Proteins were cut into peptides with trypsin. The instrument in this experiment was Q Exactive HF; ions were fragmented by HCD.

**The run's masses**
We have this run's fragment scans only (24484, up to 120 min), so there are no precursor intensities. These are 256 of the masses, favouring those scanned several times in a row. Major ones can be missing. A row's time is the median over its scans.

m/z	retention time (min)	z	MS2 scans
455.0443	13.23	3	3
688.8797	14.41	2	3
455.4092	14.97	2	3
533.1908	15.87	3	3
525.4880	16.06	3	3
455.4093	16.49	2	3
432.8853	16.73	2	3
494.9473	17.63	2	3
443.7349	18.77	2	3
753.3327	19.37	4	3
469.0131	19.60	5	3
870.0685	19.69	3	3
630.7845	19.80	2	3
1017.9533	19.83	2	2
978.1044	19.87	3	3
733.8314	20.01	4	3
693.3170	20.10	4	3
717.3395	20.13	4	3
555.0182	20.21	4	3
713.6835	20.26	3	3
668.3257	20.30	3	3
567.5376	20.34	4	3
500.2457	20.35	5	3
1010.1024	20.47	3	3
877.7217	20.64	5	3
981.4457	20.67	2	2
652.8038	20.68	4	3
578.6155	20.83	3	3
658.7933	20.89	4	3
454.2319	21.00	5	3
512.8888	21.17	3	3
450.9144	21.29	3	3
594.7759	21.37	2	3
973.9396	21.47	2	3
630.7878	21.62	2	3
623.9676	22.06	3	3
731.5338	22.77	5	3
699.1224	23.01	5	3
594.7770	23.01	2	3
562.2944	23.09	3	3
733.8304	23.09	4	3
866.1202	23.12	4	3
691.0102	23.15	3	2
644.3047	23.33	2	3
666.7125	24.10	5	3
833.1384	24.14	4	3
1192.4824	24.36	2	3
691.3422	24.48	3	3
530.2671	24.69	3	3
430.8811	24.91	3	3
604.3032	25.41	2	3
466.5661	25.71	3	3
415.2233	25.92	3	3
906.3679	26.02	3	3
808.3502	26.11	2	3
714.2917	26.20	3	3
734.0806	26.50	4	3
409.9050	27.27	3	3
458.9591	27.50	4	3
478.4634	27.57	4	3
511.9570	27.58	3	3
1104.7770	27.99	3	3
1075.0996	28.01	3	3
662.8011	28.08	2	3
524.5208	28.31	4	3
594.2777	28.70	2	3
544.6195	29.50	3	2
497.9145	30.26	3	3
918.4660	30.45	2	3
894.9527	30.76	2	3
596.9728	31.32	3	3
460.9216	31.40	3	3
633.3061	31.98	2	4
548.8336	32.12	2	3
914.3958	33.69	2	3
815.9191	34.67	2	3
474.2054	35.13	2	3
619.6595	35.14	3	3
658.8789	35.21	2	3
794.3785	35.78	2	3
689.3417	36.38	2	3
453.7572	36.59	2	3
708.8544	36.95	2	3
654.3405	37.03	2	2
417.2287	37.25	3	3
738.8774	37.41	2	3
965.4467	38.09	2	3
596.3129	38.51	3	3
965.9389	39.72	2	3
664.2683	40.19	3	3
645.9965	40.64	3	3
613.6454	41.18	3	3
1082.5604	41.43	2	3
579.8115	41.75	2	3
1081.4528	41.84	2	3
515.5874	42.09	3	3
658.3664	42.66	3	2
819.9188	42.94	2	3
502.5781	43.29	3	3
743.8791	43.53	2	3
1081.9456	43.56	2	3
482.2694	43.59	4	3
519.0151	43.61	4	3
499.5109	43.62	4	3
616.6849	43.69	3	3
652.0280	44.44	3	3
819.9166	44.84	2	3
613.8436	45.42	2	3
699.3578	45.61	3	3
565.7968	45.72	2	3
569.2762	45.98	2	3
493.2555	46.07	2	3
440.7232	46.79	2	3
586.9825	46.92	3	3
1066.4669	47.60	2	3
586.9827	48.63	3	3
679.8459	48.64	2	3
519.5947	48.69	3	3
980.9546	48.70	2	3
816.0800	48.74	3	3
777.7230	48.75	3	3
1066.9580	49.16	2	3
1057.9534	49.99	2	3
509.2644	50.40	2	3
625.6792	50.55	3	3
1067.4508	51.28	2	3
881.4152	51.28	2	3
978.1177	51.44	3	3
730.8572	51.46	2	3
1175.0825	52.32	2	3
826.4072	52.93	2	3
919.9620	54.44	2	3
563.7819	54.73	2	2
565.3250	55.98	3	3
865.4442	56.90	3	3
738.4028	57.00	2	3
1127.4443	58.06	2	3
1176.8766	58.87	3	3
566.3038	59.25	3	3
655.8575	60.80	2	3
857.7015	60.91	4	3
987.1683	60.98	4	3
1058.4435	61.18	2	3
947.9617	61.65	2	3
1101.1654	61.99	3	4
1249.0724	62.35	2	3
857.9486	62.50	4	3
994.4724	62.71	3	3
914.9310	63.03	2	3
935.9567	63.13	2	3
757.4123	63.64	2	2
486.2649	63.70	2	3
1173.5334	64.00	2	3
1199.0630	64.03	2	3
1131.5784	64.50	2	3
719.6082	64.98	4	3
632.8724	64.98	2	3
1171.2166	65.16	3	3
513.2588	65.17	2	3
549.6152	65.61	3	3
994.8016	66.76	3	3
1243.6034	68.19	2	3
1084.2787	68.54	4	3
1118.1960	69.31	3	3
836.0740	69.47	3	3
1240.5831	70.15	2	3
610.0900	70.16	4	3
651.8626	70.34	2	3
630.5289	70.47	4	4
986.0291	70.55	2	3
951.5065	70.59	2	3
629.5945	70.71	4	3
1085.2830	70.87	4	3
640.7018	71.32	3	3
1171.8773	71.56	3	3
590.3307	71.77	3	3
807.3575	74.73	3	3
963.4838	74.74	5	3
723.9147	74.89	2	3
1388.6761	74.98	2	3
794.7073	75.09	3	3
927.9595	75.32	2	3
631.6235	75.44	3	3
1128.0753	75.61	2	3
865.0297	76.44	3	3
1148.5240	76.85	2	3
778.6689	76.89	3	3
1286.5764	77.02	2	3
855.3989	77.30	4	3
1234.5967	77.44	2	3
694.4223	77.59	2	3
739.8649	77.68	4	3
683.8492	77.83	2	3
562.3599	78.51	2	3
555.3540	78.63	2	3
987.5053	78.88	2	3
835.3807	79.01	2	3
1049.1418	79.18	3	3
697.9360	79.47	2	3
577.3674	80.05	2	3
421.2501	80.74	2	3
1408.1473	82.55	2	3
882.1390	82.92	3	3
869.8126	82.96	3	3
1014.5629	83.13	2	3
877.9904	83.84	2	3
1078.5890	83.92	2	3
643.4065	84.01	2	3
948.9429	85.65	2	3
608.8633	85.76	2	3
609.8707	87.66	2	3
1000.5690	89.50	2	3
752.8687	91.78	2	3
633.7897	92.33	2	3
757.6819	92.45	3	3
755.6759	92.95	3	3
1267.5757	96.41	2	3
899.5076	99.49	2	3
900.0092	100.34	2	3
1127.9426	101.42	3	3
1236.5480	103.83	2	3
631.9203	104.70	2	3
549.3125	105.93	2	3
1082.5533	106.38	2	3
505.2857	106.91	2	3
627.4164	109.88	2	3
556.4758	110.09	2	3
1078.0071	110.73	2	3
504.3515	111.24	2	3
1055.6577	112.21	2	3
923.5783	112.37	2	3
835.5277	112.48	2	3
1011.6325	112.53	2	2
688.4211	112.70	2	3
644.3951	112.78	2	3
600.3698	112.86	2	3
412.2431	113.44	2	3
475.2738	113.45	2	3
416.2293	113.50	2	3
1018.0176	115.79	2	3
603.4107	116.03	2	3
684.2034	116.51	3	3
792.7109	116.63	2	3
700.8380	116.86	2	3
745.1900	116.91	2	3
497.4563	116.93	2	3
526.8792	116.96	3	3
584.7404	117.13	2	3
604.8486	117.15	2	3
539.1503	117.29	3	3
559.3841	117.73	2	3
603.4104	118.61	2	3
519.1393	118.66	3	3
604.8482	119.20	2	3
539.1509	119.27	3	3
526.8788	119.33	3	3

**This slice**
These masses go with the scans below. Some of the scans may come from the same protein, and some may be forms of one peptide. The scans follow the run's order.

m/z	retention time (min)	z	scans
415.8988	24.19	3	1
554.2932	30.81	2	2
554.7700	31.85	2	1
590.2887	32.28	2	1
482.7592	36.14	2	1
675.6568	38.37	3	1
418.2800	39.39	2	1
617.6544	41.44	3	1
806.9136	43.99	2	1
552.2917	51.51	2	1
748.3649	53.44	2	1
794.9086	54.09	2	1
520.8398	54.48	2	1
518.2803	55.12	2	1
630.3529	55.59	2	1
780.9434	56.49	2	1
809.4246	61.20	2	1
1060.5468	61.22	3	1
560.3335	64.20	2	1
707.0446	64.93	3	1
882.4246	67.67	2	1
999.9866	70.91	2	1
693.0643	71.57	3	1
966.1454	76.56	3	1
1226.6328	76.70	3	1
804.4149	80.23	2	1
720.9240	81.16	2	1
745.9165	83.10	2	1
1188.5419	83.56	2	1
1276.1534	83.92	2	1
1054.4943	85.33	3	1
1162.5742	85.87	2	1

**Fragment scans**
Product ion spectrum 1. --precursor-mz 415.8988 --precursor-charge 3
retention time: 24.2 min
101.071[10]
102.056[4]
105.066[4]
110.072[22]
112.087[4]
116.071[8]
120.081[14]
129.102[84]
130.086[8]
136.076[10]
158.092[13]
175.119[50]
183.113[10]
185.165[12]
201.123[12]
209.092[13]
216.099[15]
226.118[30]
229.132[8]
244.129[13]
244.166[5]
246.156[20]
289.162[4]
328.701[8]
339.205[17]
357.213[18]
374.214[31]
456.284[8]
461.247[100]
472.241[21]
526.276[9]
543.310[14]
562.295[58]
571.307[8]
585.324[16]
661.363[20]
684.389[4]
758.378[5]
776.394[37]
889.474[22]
Ranking:
1) IDKLDVTSQAR 0.99
Peak assignments: 461.25 is y4; 562.30 is y5; 175.12 is y1; 776.39 is y7; 374.21 is y3; 889.47 is y8; 472.24 is int(DKLD); 661.36 is y6; 246.16 is y2; 357.21 is b3; 339.21 is b3-H2O; 585.32 is b5; 216.10 is int(SQ); 244.13 is int(DK); 158.09 is y1-NH3; 201.12 is a2; 101.07 is immonium Q; 456.28 is int(KLDV); 229.13 is y2-NH3; 758.38 is y7-H2O; 684.39 is b6; 112.09 is immonium R-NH3

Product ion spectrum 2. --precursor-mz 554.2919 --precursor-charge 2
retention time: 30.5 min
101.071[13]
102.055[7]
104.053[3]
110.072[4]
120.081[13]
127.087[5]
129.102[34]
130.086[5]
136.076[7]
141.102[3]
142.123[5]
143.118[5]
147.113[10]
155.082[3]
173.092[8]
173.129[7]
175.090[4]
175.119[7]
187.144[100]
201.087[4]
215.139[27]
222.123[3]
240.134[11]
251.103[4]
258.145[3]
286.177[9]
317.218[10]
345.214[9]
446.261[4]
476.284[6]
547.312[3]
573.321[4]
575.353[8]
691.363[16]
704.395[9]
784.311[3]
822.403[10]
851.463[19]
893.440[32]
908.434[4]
Ranking:
1) TIAMGSTEGLK 0.99
Peak assignments: 187.14 is a2; 129.10 is y1-H2O; 893.44 is y9; 215.14 is b2; 691.36 is y7; 147.11 is y1; 822.40 is y8; 317.22 is y3; 286.18 is b3; 102.06 is immonium E; 130.09 is y1-NH3; 446.26 is y4; 104.05 is immonium M; 547.31 is y5

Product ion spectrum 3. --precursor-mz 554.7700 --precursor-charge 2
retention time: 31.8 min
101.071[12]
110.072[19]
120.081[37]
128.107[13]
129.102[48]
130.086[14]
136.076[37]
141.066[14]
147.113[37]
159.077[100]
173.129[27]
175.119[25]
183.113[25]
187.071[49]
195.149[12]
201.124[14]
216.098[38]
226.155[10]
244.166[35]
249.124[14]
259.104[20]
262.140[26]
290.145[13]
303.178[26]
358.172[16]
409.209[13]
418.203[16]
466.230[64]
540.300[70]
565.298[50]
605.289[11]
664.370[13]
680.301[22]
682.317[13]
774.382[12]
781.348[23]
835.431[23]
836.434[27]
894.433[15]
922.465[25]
Ranking:
1) DASGNVVGFDK 0.99
Peak assignments: 159.08 is a2; 466.23 is y4; 565.30 is y5; 187.07 is b2; 129.10 is y1-H2O; 216.10 is int(ASG); 147.11 is y1; 120.08 is immonium F; 262.14 is y2; 922.47 is y9; 835.43 is y8; 259.10 is int(SGN); 358.17 is int(SGNV); 130.09 is y1-NH3; 664.37 is y6; 409.21 is y3; 682.32 is b8-H2O

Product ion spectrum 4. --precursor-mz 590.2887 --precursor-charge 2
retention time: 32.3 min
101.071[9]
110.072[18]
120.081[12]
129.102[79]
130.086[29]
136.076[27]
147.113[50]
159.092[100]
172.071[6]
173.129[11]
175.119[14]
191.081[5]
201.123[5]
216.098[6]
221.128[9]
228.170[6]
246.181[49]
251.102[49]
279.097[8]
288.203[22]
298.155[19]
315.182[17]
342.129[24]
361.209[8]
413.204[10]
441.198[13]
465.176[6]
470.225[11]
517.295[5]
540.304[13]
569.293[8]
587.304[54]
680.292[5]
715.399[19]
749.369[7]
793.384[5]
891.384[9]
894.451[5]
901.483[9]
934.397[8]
Ranking:
1) DYWKPEDVK 0.99
Peak assignments: 159.09 is immonium W; 129.10 is y1-H2O; 587.30 is y5; 147.11 is y1; 246.18 is y2; 251.10 is a2; 130.09 is y1-NH3; 136.08 is immonium Y; 342.13 is int(PED); 715.40 is y6; 315.18 is int(WK); 441.20 is int(PEDV); 470.23 is int(KPED); 901.48 is y7; 569.29 is y5-H2O; 934.40 is b7; 279.10 is b2; 361.21 is y3; 465.18 is b3; 228.17 is y2-H2O

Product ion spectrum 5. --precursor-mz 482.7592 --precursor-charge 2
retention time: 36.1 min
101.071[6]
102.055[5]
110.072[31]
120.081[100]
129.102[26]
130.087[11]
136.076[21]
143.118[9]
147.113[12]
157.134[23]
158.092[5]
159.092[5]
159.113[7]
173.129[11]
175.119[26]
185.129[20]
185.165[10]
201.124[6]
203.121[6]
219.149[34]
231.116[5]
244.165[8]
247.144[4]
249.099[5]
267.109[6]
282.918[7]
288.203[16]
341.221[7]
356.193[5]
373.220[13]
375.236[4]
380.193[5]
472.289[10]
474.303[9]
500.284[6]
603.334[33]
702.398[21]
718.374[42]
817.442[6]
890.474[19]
Ranking:
1) FVDEVSIR 0.99
Peak assignments: 120.08 is immonium F; 718.37 is y6; 219.15 is a2; 175.12 is y1; 288.20 is y2; 173.13 is int(SI-CO); 474.30 is y4; 201.12 is int(SI); 817.44 is y7; 102.06 is immonium E; 158.09 is y1-NH3; 375.24 is y3; 247.14 is b2

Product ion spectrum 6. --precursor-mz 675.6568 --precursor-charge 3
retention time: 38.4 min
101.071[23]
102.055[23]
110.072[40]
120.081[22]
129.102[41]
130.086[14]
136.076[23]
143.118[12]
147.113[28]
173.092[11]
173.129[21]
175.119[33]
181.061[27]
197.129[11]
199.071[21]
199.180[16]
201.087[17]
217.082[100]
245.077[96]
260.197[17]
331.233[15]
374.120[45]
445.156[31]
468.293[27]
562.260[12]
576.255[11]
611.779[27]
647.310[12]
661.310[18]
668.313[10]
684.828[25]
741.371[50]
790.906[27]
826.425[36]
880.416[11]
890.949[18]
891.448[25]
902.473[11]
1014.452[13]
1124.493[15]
Ranking:
1) DEEAVLNEAERGEDHALK 0.99
Peak assignments: 217.08 is a2; 245.08 is b2; 741.37 is y13^2+; 374.12 is b3; 129.10 is y1-H2O; 110.07 is immonium H; 826.43 is y15^2+; 445.16 is b4; 147.11 is y1; 790.91 is y14^2+; 468.29 is y4; 891.45 is y16^2+ iso1; 684.83 is y12^2+; 102.06 is immonium E; 890.95 is y16^2+; 201.09 is int(EA); 260.20 is y2; 331.23 is y3; 130.09 is y1-NH3; 173.09 is int(EA-CO)

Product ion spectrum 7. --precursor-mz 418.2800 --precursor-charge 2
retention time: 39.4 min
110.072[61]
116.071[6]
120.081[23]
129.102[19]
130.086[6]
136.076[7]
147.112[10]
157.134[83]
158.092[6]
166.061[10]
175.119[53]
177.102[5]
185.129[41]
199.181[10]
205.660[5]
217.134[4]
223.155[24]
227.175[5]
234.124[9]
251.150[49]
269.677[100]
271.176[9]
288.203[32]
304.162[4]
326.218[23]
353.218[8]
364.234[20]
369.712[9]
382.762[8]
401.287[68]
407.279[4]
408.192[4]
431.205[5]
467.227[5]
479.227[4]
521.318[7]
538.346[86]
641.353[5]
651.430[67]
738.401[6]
Ranking: no reliable match

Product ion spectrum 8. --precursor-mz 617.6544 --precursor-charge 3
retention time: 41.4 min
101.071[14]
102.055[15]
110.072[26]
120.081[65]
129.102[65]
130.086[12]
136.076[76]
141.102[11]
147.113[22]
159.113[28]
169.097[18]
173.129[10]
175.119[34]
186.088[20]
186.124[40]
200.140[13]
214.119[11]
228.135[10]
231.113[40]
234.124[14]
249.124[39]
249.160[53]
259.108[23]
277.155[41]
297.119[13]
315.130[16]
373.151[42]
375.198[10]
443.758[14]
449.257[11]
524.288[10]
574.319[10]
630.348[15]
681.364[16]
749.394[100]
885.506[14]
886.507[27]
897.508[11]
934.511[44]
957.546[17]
Ranking:
1) EFNVEANIGKPQVSYR 0.90
Peak assignments: 749.39 is y6; 136.08 is immonium Y; 120.08 is immonium F; 934.51 is y8; 373.15 is b3-H2O; 186.12 is int(GK); 249.12 is a2; 175.12 is y1; 259.11 is b2-H2O; 186.09 is int(AN); 315.13 is int(EAN); 681.36 is y12^2+; 102.06 is a1; 101.07 is immonium Q; 200.14 is int(NI-CO); 297.12 is int(EAN-H2O); 214.12 is int(NV); 375.20 is y6^2+; 228.14 is int(NI); 524.29 is y4

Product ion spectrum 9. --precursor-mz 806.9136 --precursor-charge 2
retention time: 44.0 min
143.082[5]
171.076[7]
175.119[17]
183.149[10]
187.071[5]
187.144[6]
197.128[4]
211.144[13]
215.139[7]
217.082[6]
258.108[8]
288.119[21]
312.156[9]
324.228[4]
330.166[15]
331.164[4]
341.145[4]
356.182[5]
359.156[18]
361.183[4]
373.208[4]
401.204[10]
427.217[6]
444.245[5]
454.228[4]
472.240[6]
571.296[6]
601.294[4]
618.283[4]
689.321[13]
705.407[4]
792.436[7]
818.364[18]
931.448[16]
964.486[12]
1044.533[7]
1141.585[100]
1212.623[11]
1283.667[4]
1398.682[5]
Ranking:
1) LTDAAPLIEAQEADR 0.99
Peak assignments: 1141.59 is y10; 288.12 is int(TDA); 818.36 is y7; 359.16 is int(TDAA); 175.12 is y1; 931.45 is y8; 330.17 is b3; 211.14 is int(PL); 689.32 is y6; 1212.62 is y11; 401.20 is b4; 183.15 is int(PL-CO); 312.16 is b3-H2O; 258.11 is int(QE); 1044.53 is y9; 215.14 is b2; 472.24 is b5; 187.14 is a2; 217.08 is int(TD); 571.30 is y10^2+; 187.07 is int(DA); 1398.68 is y13; 444.25 is a5; 143.08 is int(AA); 361.18 is y3; 1283.67 is y12; 197.13 is b2-H2O; 454.23 is b5-H2O; 373.21 is a4; 324.23 is int(PLI); 618.28 is y5

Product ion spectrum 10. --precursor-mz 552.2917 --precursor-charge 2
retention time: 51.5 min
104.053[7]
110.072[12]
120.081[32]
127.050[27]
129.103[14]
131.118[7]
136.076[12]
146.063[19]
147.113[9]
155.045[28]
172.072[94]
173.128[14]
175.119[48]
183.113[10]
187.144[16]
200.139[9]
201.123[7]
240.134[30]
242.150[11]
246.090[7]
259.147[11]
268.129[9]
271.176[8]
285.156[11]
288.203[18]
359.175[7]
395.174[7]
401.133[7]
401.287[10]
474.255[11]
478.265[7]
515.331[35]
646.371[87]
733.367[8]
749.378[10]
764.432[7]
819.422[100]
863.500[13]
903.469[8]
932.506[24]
Ranking:
1) VTGLVDASGER 0.55
2) SLGLAVDWSR 0.05
Different peptides fit this precursor.
Peak assignments (first sequence): 175.12 is y1; 240.13 is b3-H2O; 173.13 is a2; 183.11 is b2-H2O; 903.47 is y9; 201.12 is b2

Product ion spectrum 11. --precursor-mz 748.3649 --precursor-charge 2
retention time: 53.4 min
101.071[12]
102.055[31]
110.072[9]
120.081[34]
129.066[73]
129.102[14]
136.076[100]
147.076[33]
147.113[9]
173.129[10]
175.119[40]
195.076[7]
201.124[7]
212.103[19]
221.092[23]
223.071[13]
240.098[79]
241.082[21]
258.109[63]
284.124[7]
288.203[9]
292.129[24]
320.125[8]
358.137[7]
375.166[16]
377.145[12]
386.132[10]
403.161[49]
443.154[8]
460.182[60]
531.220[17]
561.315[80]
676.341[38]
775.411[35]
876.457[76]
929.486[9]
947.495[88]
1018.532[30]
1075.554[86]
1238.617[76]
Ranking:
1) EQYGAATVDSWLR 0.99
Peak assignments: 136.08 is immonium Y; 947.50 is y8; 1075.55 is y10; 561.32 is y4; 240.10 is b2-H2O; 876.46 is y7; 1238.62 is y11; 129.07 is int(GA); 258.11 is b2; 460.18 is b4-H2O; 403.16 is b3-H2O; 175.12 is y1; 676.34 is y5; 775.41 is y6; 102.06 is a1; 1018.53 is y9; 292.13 is int(QY); 221.09 is int(YG); 241.08 is b2-NH3; 531.22 is b5-H2O; 101.07 is immonium Q; 173.13 is int(TV-CO); 288.20 is y2; 929.49 is y8-H2O; 201.12 is int(TV)

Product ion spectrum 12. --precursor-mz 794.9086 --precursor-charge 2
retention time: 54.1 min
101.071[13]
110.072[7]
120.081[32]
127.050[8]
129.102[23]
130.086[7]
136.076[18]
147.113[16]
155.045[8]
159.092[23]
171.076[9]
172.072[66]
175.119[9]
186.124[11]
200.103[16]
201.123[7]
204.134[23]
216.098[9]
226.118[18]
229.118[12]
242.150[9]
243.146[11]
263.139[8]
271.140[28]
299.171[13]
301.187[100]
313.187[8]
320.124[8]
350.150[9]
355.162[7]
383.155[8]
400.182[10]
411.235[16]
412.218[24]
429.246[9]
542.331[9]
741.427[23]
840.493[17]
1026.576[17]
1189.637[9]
Ranking:
1) GNVEYWVAQIQPGK 0.99
Peak assignments: 301.19 is y3; 172.07 is b2; 271.14 is b3; 412.22 is y4-NH3; 741.43 is y7; 159.09 is immonium W; 129.10 is y1-H2O; 204.13 is y2; 136.08 is immonium Y; 226.12 is int(QP); 1026.58 is y9; 840.49 is y8; 411.24 is y4-H2O; 147.11 is y1; 200.10 is int(AQ); 299.17 is int(VAQ); 101.07 is immonium Q; 229.12 is int(VE); 243.15 is a3; 186.12 is y2-H2O; 400.18 is b4; 350.15 is int(YW); 242.15 is int(QI); 429.25 is y4; 1189.64 is y10; 542.33 is y5; 155.05 is b2-NH3; 313.19 is int(AQI); 383.16 is b4-NH3; 130.09 is y1-NH3; 201.12 is int(VE-CO)

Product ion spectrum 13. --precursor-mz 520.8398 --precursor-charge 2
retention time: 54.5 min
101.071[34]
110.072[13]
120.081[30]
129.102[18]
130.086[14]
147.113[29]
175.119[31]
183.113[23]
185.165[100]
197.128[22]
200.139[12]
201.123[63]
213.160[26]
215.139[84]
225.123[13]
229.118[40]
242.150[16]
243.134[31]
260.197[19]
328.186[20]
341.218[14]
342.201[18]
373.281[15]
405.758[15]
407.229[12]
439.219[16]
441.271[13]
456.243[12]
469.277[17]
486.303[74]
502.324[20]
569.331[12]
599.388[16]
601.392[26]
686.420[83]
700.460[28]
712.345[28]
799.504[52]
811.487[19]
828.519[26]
Ranking:
1) VLQVVELIK 0.99
Peak assignments: 185.17 is a2; 101.07 is immonium Q; 147.11 is y1; 700.46 is y6; 601.39 is y5; 828.52 is y7; 213.16 is b2; 502.32 is y4; 328.19 is int(VVE); 260.20 is y2; 811.49 is y7-NH3; 129.10 is y1-H2O; 342.20 is int(VEL); 405.76 is y7-H2O^2+; 373.28 is y3; 341.22 is b3; 130.09 is y1-NH3; 441.27 is int(VVEL); 456.24 is int(QVVE)

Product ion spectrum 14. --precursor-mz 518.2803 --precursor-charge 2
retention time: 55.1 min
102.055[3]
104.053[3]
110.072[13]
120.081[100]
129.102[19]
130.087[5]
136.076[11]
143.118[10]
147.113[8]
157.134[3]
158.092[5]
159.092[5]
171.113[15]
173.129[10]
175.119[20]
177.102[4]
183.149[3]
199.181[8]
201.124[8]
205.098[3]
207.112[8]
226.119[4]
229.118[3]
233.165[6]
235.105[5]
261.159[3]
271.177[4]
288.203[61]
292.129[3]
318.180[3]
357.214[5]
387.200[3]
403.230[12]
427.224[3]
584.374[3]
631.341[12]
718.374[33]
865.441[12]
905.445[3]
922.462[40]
Ranking:
1) IGFSIDDLR 0.99
Peak assignments: 120.08 is immonium F; 288.20 is y2; 922.46 is y8; 718.37 is y6; 175.12 is y1; 171.11 is b2; 865.44 is y7; 403.23 is y3; 631.34 is y5; 143.12 is a2; 173.13 is int(SI-CO); 201.12 is int(SI); 158.09 is y1-NH3; 177.10 is int(GF-CO); 271.18 is y2-NH3; 229.12 is int(ID); 387.20 is b4-H2O; 292.13 is int(GFS); 205.10 is int(GF); 318.18 is b3; 905.45 is y8-NH3

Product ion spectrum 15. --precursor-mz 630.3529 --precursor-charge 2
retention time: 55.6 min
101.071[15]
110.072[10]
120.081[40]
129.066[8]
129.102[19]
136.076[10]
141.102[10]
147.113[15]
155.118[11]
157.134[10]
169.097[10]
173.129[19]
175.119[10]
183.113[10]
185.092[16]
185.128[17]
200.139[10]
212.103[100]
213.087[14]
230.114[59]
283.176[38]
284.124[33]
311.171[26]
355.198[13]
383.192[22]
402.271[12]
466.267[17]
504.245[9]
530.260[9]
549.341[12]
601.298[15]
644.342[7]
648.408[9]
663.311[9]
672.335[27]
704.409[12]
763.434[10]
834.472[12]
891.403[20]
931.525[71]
Ranking:
1) GATVPADVFAAIK 0.99
Peak assignments: 212.10 is b3-H2O; 931.53 is y9; 230.11 is b3; 120.08 is immonium F; 284.12 is int(PAD); 311.17 is b4-H2O; 383.19 is int(VPAD); 129.10 is y1-H2O; 466.27 is y9^2+; 185.13 is int(AI); 601.30 is int(PADVFA); 147.11 is y1; 101.07 is a2; 402.27 is y4; 834.47 is y8; 549.34 is y5; 763.43 is y7; 141.10 is int(PA-CO); 169.10 is int(PA); 157.13 is int(AI-CO); 530.26 is int(PADVF); 648.41 is y6; 129.07 is b2

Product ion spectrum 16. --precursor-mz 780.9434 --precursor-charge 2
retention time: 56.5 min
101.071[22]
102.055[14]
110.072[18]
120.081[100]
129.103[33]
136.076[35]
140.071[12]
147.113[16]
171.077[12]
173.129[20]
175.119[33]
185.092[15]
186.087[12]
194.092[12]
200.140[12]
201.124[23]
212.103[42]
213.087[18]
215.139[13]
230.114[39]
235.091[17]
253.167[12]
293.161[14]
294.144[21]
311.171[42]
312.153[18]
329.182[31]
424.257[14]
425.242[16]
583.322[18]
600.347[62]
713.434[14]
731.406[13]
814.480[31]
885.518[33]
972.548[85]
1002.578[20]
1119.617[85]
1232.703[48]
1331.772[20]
Ranking:
1) QTVLFSATLPQSIR 0.99
Peak assignments: 120.08 is immonium F; 1119.62 is y10; 972.55 is y9; 600.35 is y5; 1232.70 is y11; 311.17 is b3-H2O; 212.10 is b2-H2O; 230.11 is b2; 885.52 is y8; 175.12 is y1; 814.48 is y7; 329.18 is b3; 201.12 is int(TV); 101.07 is a1; 173.13 is int(TV-CO); 1331.77 is y12; 583.32 is y5-NH3; 312.15 is b3-NH3; 213.09 is b2-NH3; 425.24 is b4-NH3; 424.26 is b4-H2O; 713.43 is y6; 215.14 is int(TL)

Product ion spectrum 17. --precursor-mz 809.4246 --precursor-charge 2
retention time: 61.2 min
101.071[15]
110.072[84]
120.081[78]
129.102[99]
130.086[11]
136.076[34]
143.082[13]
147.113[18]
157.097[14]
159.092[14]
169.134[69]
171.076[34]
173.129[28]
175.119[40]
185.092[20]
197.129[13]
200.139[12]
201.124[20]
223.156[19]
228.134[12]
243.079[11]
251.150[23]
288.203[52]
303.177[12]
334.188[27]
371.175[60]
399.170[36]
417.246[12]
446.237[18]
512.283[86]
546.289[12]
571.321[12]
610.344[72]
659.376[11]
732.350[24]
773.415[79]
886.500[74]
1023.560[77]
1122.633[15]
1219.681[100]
Ranking:
1) (-17.03)-QMGVPVHINIEEIR 0.99
Peak assignments: 1219.68 is y10; 129.10 is int(GV-CO); 512.28 is y8^2+; 110.07 is immonium H; 773.42 is y6; 1023.56 is y8; 886.50 is y7; 610.34 is y10^2+; 169.13 is int(VP-CO); 371.18 is a4; 288.20 is y2; 175.12 is y1; 399.17 is b4; 334.19 is int(PVH); 732.35 is b7; 251.15 is int(HI); 223.16 is int(HI-CO); 1122.63 is y9; 101.07 is immonium Q; 157.10 is int(GV); 197.13 is int(VP); 417.25 is y3; 228.13 is int(IN); 546.29 is y4; 200.14 is int(IN-CO); 659.38 is y5; 243.08 is b2

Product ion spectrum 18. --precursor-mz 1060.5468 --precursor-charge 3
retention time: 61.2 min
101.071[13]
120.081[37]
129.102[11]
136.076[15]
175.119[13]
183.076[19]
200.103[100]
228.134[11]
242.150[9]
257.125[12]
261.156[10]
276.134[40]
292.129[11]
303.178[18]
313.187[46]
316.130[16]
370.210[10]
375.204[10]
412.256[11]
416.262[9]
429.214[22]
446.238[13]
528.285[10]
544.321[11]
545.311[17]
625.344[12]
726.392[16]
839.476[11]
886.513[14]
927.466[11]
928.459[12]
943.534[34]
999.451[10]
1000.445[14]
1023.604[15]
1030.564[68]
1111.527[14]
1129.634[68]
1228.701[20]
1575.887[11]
Ranking:
1) AQIVADYQQAVGDTGSPEVQVALLTHNINK 0.90
Peak assignments: 200.10 is b2; 313.19 is b3; 183.08 is b2-NH3; 726.39 is y6; 1023.60 is y9; 136.08 is immonium Y; 101.07 is immonium Q; 625.34 is y5; 129.10 is y1-H2O; 839.48 is y7; 1575.89 is y14; 228.13 is int(AVG); 412.26 is b4; 261.16 is y2

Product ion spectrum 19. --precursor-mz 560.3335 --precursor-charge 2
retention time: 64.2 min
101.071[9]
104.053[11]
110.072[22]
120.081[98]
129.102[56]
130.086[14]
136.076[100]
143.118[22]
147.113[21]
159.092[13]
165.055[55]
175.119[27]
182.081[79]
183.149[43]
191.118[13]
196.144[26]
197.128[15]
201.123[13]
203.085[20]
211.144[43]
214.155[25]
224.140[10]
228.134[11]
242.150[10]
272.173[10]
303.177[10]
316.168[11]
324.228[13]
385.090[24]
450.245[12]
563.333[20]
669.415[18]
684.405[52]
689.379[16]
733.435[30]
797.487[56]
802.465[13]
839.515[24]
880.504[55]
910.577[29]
Ranking:
1) KIWLAGLGVY 0.80
Peak assignments: 136.08 is immonium Y; 182.08 is y1; 839.52 is b8; 669.42 is b6; 159.09 is immonium W; 228.13 is int(GLG); 242.15 is int(LAG)

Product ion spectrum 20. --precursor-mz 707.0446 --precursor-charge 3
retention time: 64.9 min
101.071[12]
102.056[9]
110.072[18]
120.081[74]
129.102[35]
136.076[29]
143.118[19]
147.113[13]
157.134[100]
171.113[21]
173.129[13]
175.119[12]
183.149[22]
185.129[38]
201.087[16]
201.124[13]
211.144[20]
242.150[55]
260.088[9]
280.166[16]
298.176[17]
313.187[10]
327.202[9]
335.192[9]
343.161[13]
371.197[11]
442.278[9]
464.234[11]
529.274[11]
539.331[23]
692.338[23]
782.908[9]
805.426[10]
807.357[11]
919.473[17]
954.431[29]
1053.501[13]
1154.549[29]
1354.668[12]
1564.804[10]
Ranking:
1) TDINKESISVLNDLIETSK 0.90
Peak assignments: 129.10 is y1-H2O; 919.47 is y8; 147.11 is y1; 464.23 is y4; 805.43 is y7; 335.19 is y3; 102.06 is immonium E

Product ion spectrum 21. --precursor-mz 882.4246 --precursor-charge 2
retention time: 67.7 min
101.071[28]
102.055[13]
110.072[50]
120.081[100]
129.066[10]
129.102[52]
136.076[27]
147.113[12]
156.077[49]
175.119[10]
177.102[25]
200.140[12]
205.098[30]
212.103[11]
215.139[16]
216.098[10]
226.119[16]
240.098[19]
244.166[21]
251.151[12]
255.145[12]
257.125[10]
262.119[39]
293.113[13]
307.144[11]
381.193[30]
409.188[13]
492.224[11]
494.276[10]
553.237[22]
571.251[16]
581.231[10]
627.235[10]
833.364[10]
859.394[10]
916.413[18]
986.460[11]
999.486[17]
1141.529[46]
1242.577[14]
Ranking:
1) GFGFITPQGGGDDLFVH 0.99
Peak assignments: 120.08 is immonium F; 110.07 is immonium H; 156.08 is y1; 1141.53 is y11; 262.12 is b3; 381.19 is a4; 205.10 is b2; 101.07 is immonium Q; 177.10 is a2; 916.41 is y9; 226.12 is int(PQ); 215.14 is int(IT); 1242.58 is y12; 409.19 is b4; 255.15 is y2; 859.39 is y8

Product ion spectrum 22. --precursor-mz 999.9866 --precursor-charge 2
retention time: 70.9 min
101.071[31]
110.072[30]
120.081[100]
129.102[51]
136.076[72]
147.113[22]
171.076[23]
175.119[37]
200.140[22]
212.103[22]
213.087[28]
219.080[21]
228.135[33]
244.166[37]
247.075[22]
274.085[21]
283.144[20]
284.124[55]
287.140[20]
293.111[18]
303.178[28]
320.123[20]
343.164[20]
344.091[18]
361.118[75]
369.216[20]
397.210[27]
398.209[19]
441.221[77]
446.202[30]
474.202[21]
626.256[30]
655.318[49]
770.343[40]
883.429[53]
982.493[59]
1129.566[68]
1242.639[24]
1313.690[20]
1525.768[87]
Ranking:
1) DMGGLPDALFVIDVDHER 0.99
Peak assignments: 120.08 is immonium F; 1525.77 is y13; 441.22 is y3; 361.12 is b4; 1129.57 is y9; 982.49 is y8; 284.12 is int(PDA); 883.43 is y7; 655.32 is y5; 770.34 is y6; 175.12 is y1; 228.14 is int(GGL); 110.07 is immonium H; 213.09 is int(PD); 397.21 is int(LPDA); 1242.64 is y10; 247.08 is b2; 219.08 is a2; 474.20 is b5; 1313.69 is y11

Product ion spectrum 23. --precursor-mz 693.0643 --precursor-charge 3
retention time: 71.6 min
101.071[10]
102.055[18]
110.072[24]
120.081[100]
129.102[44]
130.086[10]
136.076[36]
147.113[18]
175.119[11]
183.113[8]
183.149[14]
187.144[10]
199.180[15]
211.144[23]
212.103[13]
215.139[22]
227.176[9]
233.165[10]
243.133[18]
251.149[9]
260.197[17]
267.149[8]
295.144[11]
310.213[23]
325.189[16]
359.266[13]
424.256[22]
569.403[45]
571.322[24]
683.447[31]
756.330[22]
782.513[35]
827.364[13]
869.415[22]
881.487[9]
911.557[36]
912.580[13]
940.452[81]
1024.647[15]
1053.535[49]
Ranking:
1) LFQDHDLALLEVNPLVIK 0.99
Peak assignments: 120.08 is immonium F; 940.45 is b8; 1053.54 is b9; 569.40 is y5; 129.10 is y1-H2O; 911.56 is y8; 782.51 is y7; 683.45 is y6; 110.07 is immonium H; 211.14 is int(PL); 310.21 is int(PLV); 756.33 is b6; 215.14 is int(LE-CO); 869.42 is b7; 424.26 is int(VNPL); 147.11 is y1; 243.13 is int(LE); 102.06 is immonium E; 260.20 is y2; 325.19 is int(NPL); 1024.65 is y9; 199.18 is int(LL-CO); 183.15 is int(PL-CO); 212.10 is int(NP); 359.27 is y3; 233.17 is a2; 101.07 is immonium Q; 130.09 is y1-NH3; 227.18 is int(LL)

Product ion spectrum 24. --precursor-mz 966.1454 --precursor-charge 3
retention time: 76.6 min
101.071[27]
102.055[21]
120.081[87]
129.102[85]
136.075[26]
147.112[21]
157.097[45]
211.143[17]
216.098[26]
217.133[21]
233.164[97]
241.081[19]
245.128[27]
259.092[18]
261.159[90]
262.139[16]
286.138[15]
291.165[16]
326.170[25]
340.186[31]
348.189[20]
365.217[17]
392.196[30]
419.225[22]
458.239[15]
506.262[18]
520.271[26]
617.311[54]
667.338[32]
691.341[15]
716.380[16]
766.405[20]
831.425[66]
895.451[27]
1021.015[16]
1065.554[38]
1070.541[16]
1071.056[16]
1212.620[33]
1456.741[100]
Ranking:
1) GVEEQDVVVQVEDHEFLLPIDMIDK 0.90
Peak assignments: 120.08 is immonium F; 129.10 is a2; 831.43 is y7; 157.10 is b2; 101.07 is immonium Q; 326.17 is int(PID); 147.11 is y1; 102.06 is immonium E; 506.26 is y4; 1070.54 is y18^2+; 262.14 is y2; 1021.02 is y17^2+; 286.14 is b3

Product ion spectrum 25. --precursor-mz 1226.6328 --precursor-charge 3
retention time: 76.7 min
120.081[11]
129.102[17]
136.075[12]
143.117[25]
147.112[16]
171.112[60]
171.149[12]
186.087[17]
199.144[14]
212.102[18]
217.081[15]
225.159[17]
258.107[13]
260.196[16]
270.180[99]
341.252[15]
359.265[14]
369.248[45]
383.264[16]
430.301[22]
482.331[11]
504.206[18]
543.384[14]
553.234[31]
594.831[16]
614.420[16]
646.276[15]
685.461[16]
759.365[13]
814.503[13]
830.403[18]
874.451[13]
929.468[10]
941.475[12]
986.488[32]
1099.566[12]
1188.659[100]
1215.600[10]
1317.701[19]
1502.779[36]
Ranking:
1) AVVVLDENN(+0.98)NVLHSELVSEIGQEPNYEAALAVLK 0.30
2) AVVVLDEN(+0.98)NNVLHSELVSEIGQEPNYEAALAVLK 0.30
3) AVVVLDENNN(+0.98)VLHSELVSEIGQEPNYEAALAVLK 0.25
The site of the modification is ambiguous.
Peak assignments (first sequence): 1188.66 is y11; 270.18 is b3; 171.11 is b2; 369.25 is b4; 1502.78 is y14; 143.12 is a2; 430.30 is y4; 1317.70 is y12; 212.10 is int(PN); 504.21 is int(EPNY); 186.09 is int(GQ); 129.10 is y1-H2O; 594.83 is y11^2+; 614.42 is y6; 260.20 is y2; 685.46 is y7; 147.11 is y1; 217.08 is int(SE); 646.28 is int(PNYEAA); 341.25 is y3-H2O; 199.14 is int(VV); 359.27 is y3; 543.38 is y5; 874.45 is b16^2+; 814.50 is y8; 258.11 is int(QE); 136.08 is immonium Y; 171.15 is int(VV-CO); 482.33 is b5

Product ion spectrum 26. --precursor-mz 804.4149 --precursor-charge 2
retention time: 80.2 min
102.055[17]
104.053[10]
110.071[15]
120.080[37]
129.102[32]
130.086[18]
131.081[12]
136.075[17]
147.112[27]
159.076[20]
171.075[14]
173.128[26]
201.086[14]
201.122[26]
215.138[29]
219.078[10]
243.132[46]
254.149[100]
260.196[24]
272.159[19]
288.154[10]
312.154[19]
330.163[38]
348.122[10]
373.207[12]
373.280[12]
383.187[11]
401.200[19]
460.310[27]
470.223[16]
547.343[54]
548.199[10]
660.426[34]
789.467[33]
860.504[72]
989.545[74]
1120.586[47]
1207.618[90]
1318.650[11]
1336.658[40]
Ranking:
1) ASLESMEAEISSLLK 0.99
Peak assignments: 254.15 is b3-H2O; 1207.62 is y11; 989.55 is y9; 860.50 is y8; 547.34 is y5; 1120.59 is y10; 243.13 is int(LE); 1336.66 is y12; 330.16 is int(SLE); 660.43 is y6; 789.47 is y7; 129.10 is y1-H2O; 215.14 is int(LE-CO); 460.31 is y4; 147.11 is y1; 173.13 is int(SL-CO); 201.12 is int(SL); 260.20 is y2; 159.08 is b2; 272.16 is b3; 401.20 is b4; 312.15 is int(SLE-H2O); 130.09 is y1-NH3; 102.06 is immonium E; 470.22 is b5-H2O; 201.09 is int(EA); 131.08 is a2; 373.21 is a4; 373.28 is y3; 1318.65 is y12-H2O; 383.19 is b4-H2O; 288.15 is int(ISS); 104.05 is immonium M; 219.08 is int(SM); 348.12 is int(ESM)

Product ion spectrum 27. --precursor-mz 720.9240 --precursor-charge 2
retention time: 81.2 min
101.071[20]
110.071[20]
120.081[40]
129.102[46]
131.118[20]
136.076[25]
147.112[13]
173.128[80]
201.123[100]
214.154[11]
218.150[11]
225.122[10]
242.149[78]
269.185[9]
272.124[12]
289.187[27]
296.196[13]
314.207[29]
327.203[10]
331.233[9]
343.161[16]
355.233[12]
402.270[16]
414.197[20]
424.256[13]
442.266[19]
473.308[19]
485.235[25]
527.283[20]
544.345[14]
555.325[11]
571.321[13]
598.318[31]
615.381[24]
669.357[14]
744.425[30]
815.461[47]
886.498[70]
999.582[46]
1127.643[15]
Ranking:
1) SLLQLAAEAAALAAK 0.99
Peak assignments: 201.12 is b2; 173.13 is a2; 242.15 is int(LQ); 886.50 is y10; 815.46 is y9; 129.10 is y1-H2O; 999.58 is y11; 744.43 is y8; 314.21 is b3; 289.19 is y3; 615.38 is y7; 101.07 is immonium Q; 442.27 is b4; 473.31 is y5; 402.27 is y4; 343.16 is int(AAEA); 1127.64 is y12; 544.35 is y6; 147.11 is y1; 424.26 is b4-H2O; 296.20 is b3-H2O; 355.23 is int(LLQ); 272.12 is int(AAE); 218.15 is y2; 214.15 is int(LQ-CO); 555.33 is y12-H2O^2+; 327.20 is int(AAAL)

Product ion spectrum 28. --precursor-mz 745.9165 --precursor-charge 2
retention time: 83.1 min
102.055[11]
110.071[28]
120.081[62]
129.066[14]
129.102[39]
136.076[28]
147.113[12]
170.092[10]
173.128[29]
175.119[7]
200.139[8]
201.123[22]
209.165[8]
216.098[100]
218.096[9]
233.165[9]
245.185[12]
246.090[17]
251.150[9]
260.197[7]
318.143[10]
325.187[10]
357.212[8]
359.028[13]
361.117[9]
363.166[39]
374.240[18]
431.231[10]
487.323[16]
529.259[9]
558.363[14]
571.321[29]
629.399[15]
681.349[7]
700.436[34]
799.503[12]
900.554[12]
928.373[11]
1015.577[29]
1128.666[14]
Ranking:
1) TNFLDTVAAALNLK 0.99
Peak assignments: 216.10 is b2; 120.08 is immonium F; 363.17 is b3; 129.10 is y1-H2O; 700.44 is y7; 173.13 is int(TV-CO); 1015.58 is y10; 201.12 is int(TV); 374.24 is y3; 487.32 is y4; 629.40 is y6; 558.36 is y5; 1128.67 is y11; 900.55 is y9; 147.11 is y1; 799.50 is y8; 357.21 is y3-NH3; 260.20 is y2

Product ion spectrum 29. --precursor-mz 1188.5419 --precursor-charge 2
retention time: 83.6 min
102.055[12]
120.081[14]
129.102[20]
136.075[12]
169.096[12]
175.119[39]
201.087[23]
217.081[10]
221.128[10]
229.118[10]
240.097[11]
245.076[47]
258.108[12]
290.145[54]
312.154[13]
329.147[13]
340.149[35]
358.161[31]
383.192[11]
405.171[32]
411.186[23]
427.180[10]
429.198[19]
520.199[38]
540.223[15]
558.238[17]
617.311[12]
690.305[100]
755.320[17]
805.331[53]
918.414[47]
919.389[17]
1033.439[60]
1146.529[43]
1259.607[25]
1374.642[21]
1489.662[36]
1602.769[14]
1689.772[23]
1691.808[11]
Ranking:
1) EDLAEQSIDDLLDIDGIDDDR as its M+1 isotope 0.99
Peak assignments: 690.31 is y6; 1033.44 is y9; 290.15 is y2; 805.33 is y7; 918.41 is y8; 245.08 is b2; 1146.53 is y10; 175.12 is y1; 520.20 is y4; 1489.66 is y13; 340.15 is b3-H2O; 405.17 is y3; 358.16 is b3; 1259.61 is y11; 411.19 is b4-H2O; 1689.77 is y15; 201.09 is int(AE); 1374.64 is y12; 429.20 is b4; 558.24 is b5; 755.32 is b7-H2O; 540.22 is b5-H2O; 329.15 is int(AEQ); 102.06 is a1; 258.11 is int(EQ); 240.10 is int(EQ-H2O); 217.08 is a2; 229.12 is int(DL)

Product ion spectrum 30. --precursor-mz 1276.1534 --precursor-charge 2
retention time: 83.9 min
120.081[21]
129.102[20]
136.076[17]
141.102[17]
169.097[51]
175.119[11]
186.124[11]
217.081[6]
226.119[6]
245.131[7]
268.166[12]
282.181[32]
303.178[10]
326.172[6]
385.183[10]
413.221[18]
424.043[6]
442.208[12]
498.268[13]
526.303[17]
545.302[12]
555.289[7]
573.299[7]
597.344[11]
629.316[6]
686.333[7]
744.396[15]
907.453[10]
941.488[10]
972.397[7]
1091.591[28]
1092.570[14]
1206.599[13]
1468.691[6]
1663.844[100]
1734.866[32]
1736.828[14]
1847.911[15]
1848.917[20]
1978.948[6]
Ranking:
1) GSFPALMLAPVNFDALYAQELQR 0.90
Peak assignments: 1663.84 is y14; 169.10 is int(PA); 1734.87 is y15; 282.18 is int(PAL); 1091.59 is y9; 120.08 is immonium F; 413.22 is int(PALM); 141.10 is int(PA-CO); 526.30 is int(PALML); 136.08 is immonium Y; 744.40 is y6; 1206.60 is y10; 268.17 is int(APV); 545.30 is y4; 442.21 is b5-H2O; 597.34 is int(PALMLA); 175.12 is y1; 907.45 is y7; 303.18 is y2; 245.13 is int(LM); 686.33 is b7-H2O; 573.30 is b6; 555.29 is b6-H2O

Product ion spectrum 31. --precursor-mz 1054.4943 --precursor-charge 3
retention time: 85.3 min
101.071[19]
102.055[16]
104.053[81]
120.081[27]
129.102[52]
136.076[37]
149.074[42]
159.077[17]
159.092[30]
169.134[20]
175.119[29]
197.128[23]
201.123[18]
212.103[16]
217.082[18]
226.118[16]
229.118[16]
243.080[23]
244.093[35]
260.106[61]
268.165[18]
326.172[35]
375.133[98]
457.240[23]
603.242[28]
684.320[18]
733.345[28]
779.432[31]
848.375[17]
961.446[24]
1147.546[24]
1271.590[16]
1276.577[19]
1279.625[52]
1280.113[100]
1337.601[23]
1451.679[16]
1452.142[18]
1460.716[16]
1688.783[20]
Ranking:
1) MQDLDPVETQEWLDALESVLDKEGEDR as its M+1 isotope 0.65
2) MQDLDPVETQ(+0.98)EWLDALESVLDKEGEDR 0.25
Deamidation and a 13C precursor both add about 1 Da.
Peak assignments (first sequence): 375.13 is b3; 104.05 is immonium M; 260.11 is b2; 1279.63 is y22^2+; 244.09 is int(QD); 326.17 is int(LDP); 159.09 is immonium W; 175.12 is y1; 603.24 is b5; 733.35 is y6; 961.45 is y8; 1147.55 is y10; 197.13 is int(PV); 243.08 is b2-NH3; 169.13 is int(PV-CO); 101.07 is immonium Q; 201.12 is int(DL-CO); 684.32 is int(PVETQE); 217.08 is int(ES); 848.38 is y7; 1460.72 is y13; 102.06 is immonium E; 229.12 is int(DL)

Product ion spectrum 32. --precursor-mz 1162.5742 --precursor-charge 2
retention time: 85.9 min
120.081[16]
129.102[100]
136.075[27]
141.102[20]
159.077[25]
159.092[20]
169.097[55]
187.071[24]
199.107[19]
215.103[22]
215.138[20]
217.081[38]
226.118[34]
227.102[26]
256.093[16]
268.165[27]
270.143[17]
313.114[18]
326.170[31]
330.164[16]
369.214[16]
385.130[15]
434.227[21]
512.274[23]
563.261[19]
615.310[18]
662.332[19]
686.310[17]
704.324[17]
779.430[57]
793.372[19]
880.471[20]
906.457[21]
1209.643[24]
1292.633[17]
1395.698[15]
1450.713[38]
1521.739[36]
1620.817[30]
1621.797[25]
Ranking:
1) ASSLDMVVAGTSEAVLMVESEAK 0.90
Peak assignments: 129.10 is y1-H2O; 1450.71 is y14; 1521.74 is y15; 1620.82 is y16; 159.08 is b2; 906.46 is y8; 434.23 is y4; 793.37 is y7; 563.26 is y5; 662.33 is y6; 686.31 is b7-H2O; 704.32 is b7; 1292.63 is y12; 330.16 is y3-NH3

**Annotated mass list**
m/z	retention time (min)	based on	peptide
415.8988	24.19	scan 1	IDKLDVTSQAR
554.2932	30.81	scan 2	TIAMGSTEGLK
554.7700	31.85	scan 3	DASGNVVGFDK
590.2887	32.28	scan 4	DYWKPEDVK
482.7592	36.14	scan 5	FVDEVSIR
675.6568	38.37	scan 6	DEEAVLNEAERGEDHALK
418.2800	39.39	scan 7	not assigned
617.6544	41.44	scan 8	EFNVEANIGKPQVSYR
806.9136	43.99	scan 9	LTDAAPLIEAQEADR
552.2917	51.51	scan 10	VTGLVDASGER (uncertain)
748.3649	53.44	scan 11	EQYGAATVDSWLR
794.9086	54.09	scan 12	GNVEYWVAQIQPGK
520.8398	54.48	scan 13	VLQVVELIK
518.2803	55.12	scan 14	IGFSIDDLR
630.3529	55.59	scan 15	GATVPADVFAAIK
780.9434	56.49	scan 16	QTVLFSATLPQSIR
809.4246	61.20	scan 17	(-17.03)-QMGVPVHINIEEIR
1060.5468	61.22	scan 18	AQIVADYQQAVGDTGSPEVQVALLTHNINK
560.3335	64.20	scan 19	KIWLAGLGVY (uncertain)
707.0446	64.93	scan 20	TDINKESISVLNDLIETSK
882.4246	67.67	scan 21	GFGFITPQGGGDDLFVH
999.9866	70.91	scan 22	DMGGLPDALFVIDVDHER
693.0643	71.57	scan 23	LFQDHDLALLEVNPLVIK
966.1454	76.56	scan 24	GVEEQDVVVQVEDHEFLLPIDMIDK
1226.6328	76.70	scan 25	AVVVLDENN(+0.98)NVLHSELVSEIGQEPNYEAALAVLK (site uncertain)
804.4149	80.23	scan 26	ASLESMEAEISSLLK
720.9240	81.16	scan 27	SLLQLAAEAAALAAK
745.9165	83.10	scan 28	TNFLDTVAAALNLK
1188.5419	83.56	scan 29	EDLAEQSIDDLLDIDGIDDDR as its M+1 isotope
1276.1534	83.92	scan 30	GSFPALMLAPVNFDALYAQELQR
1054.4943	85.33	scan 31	MQDLDPVETQEWLDALESVLDKEGEDR as its M+1 isotope (uncertain)
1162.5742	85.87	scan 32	ASSLDMVVAGTSEAVLMVESEAK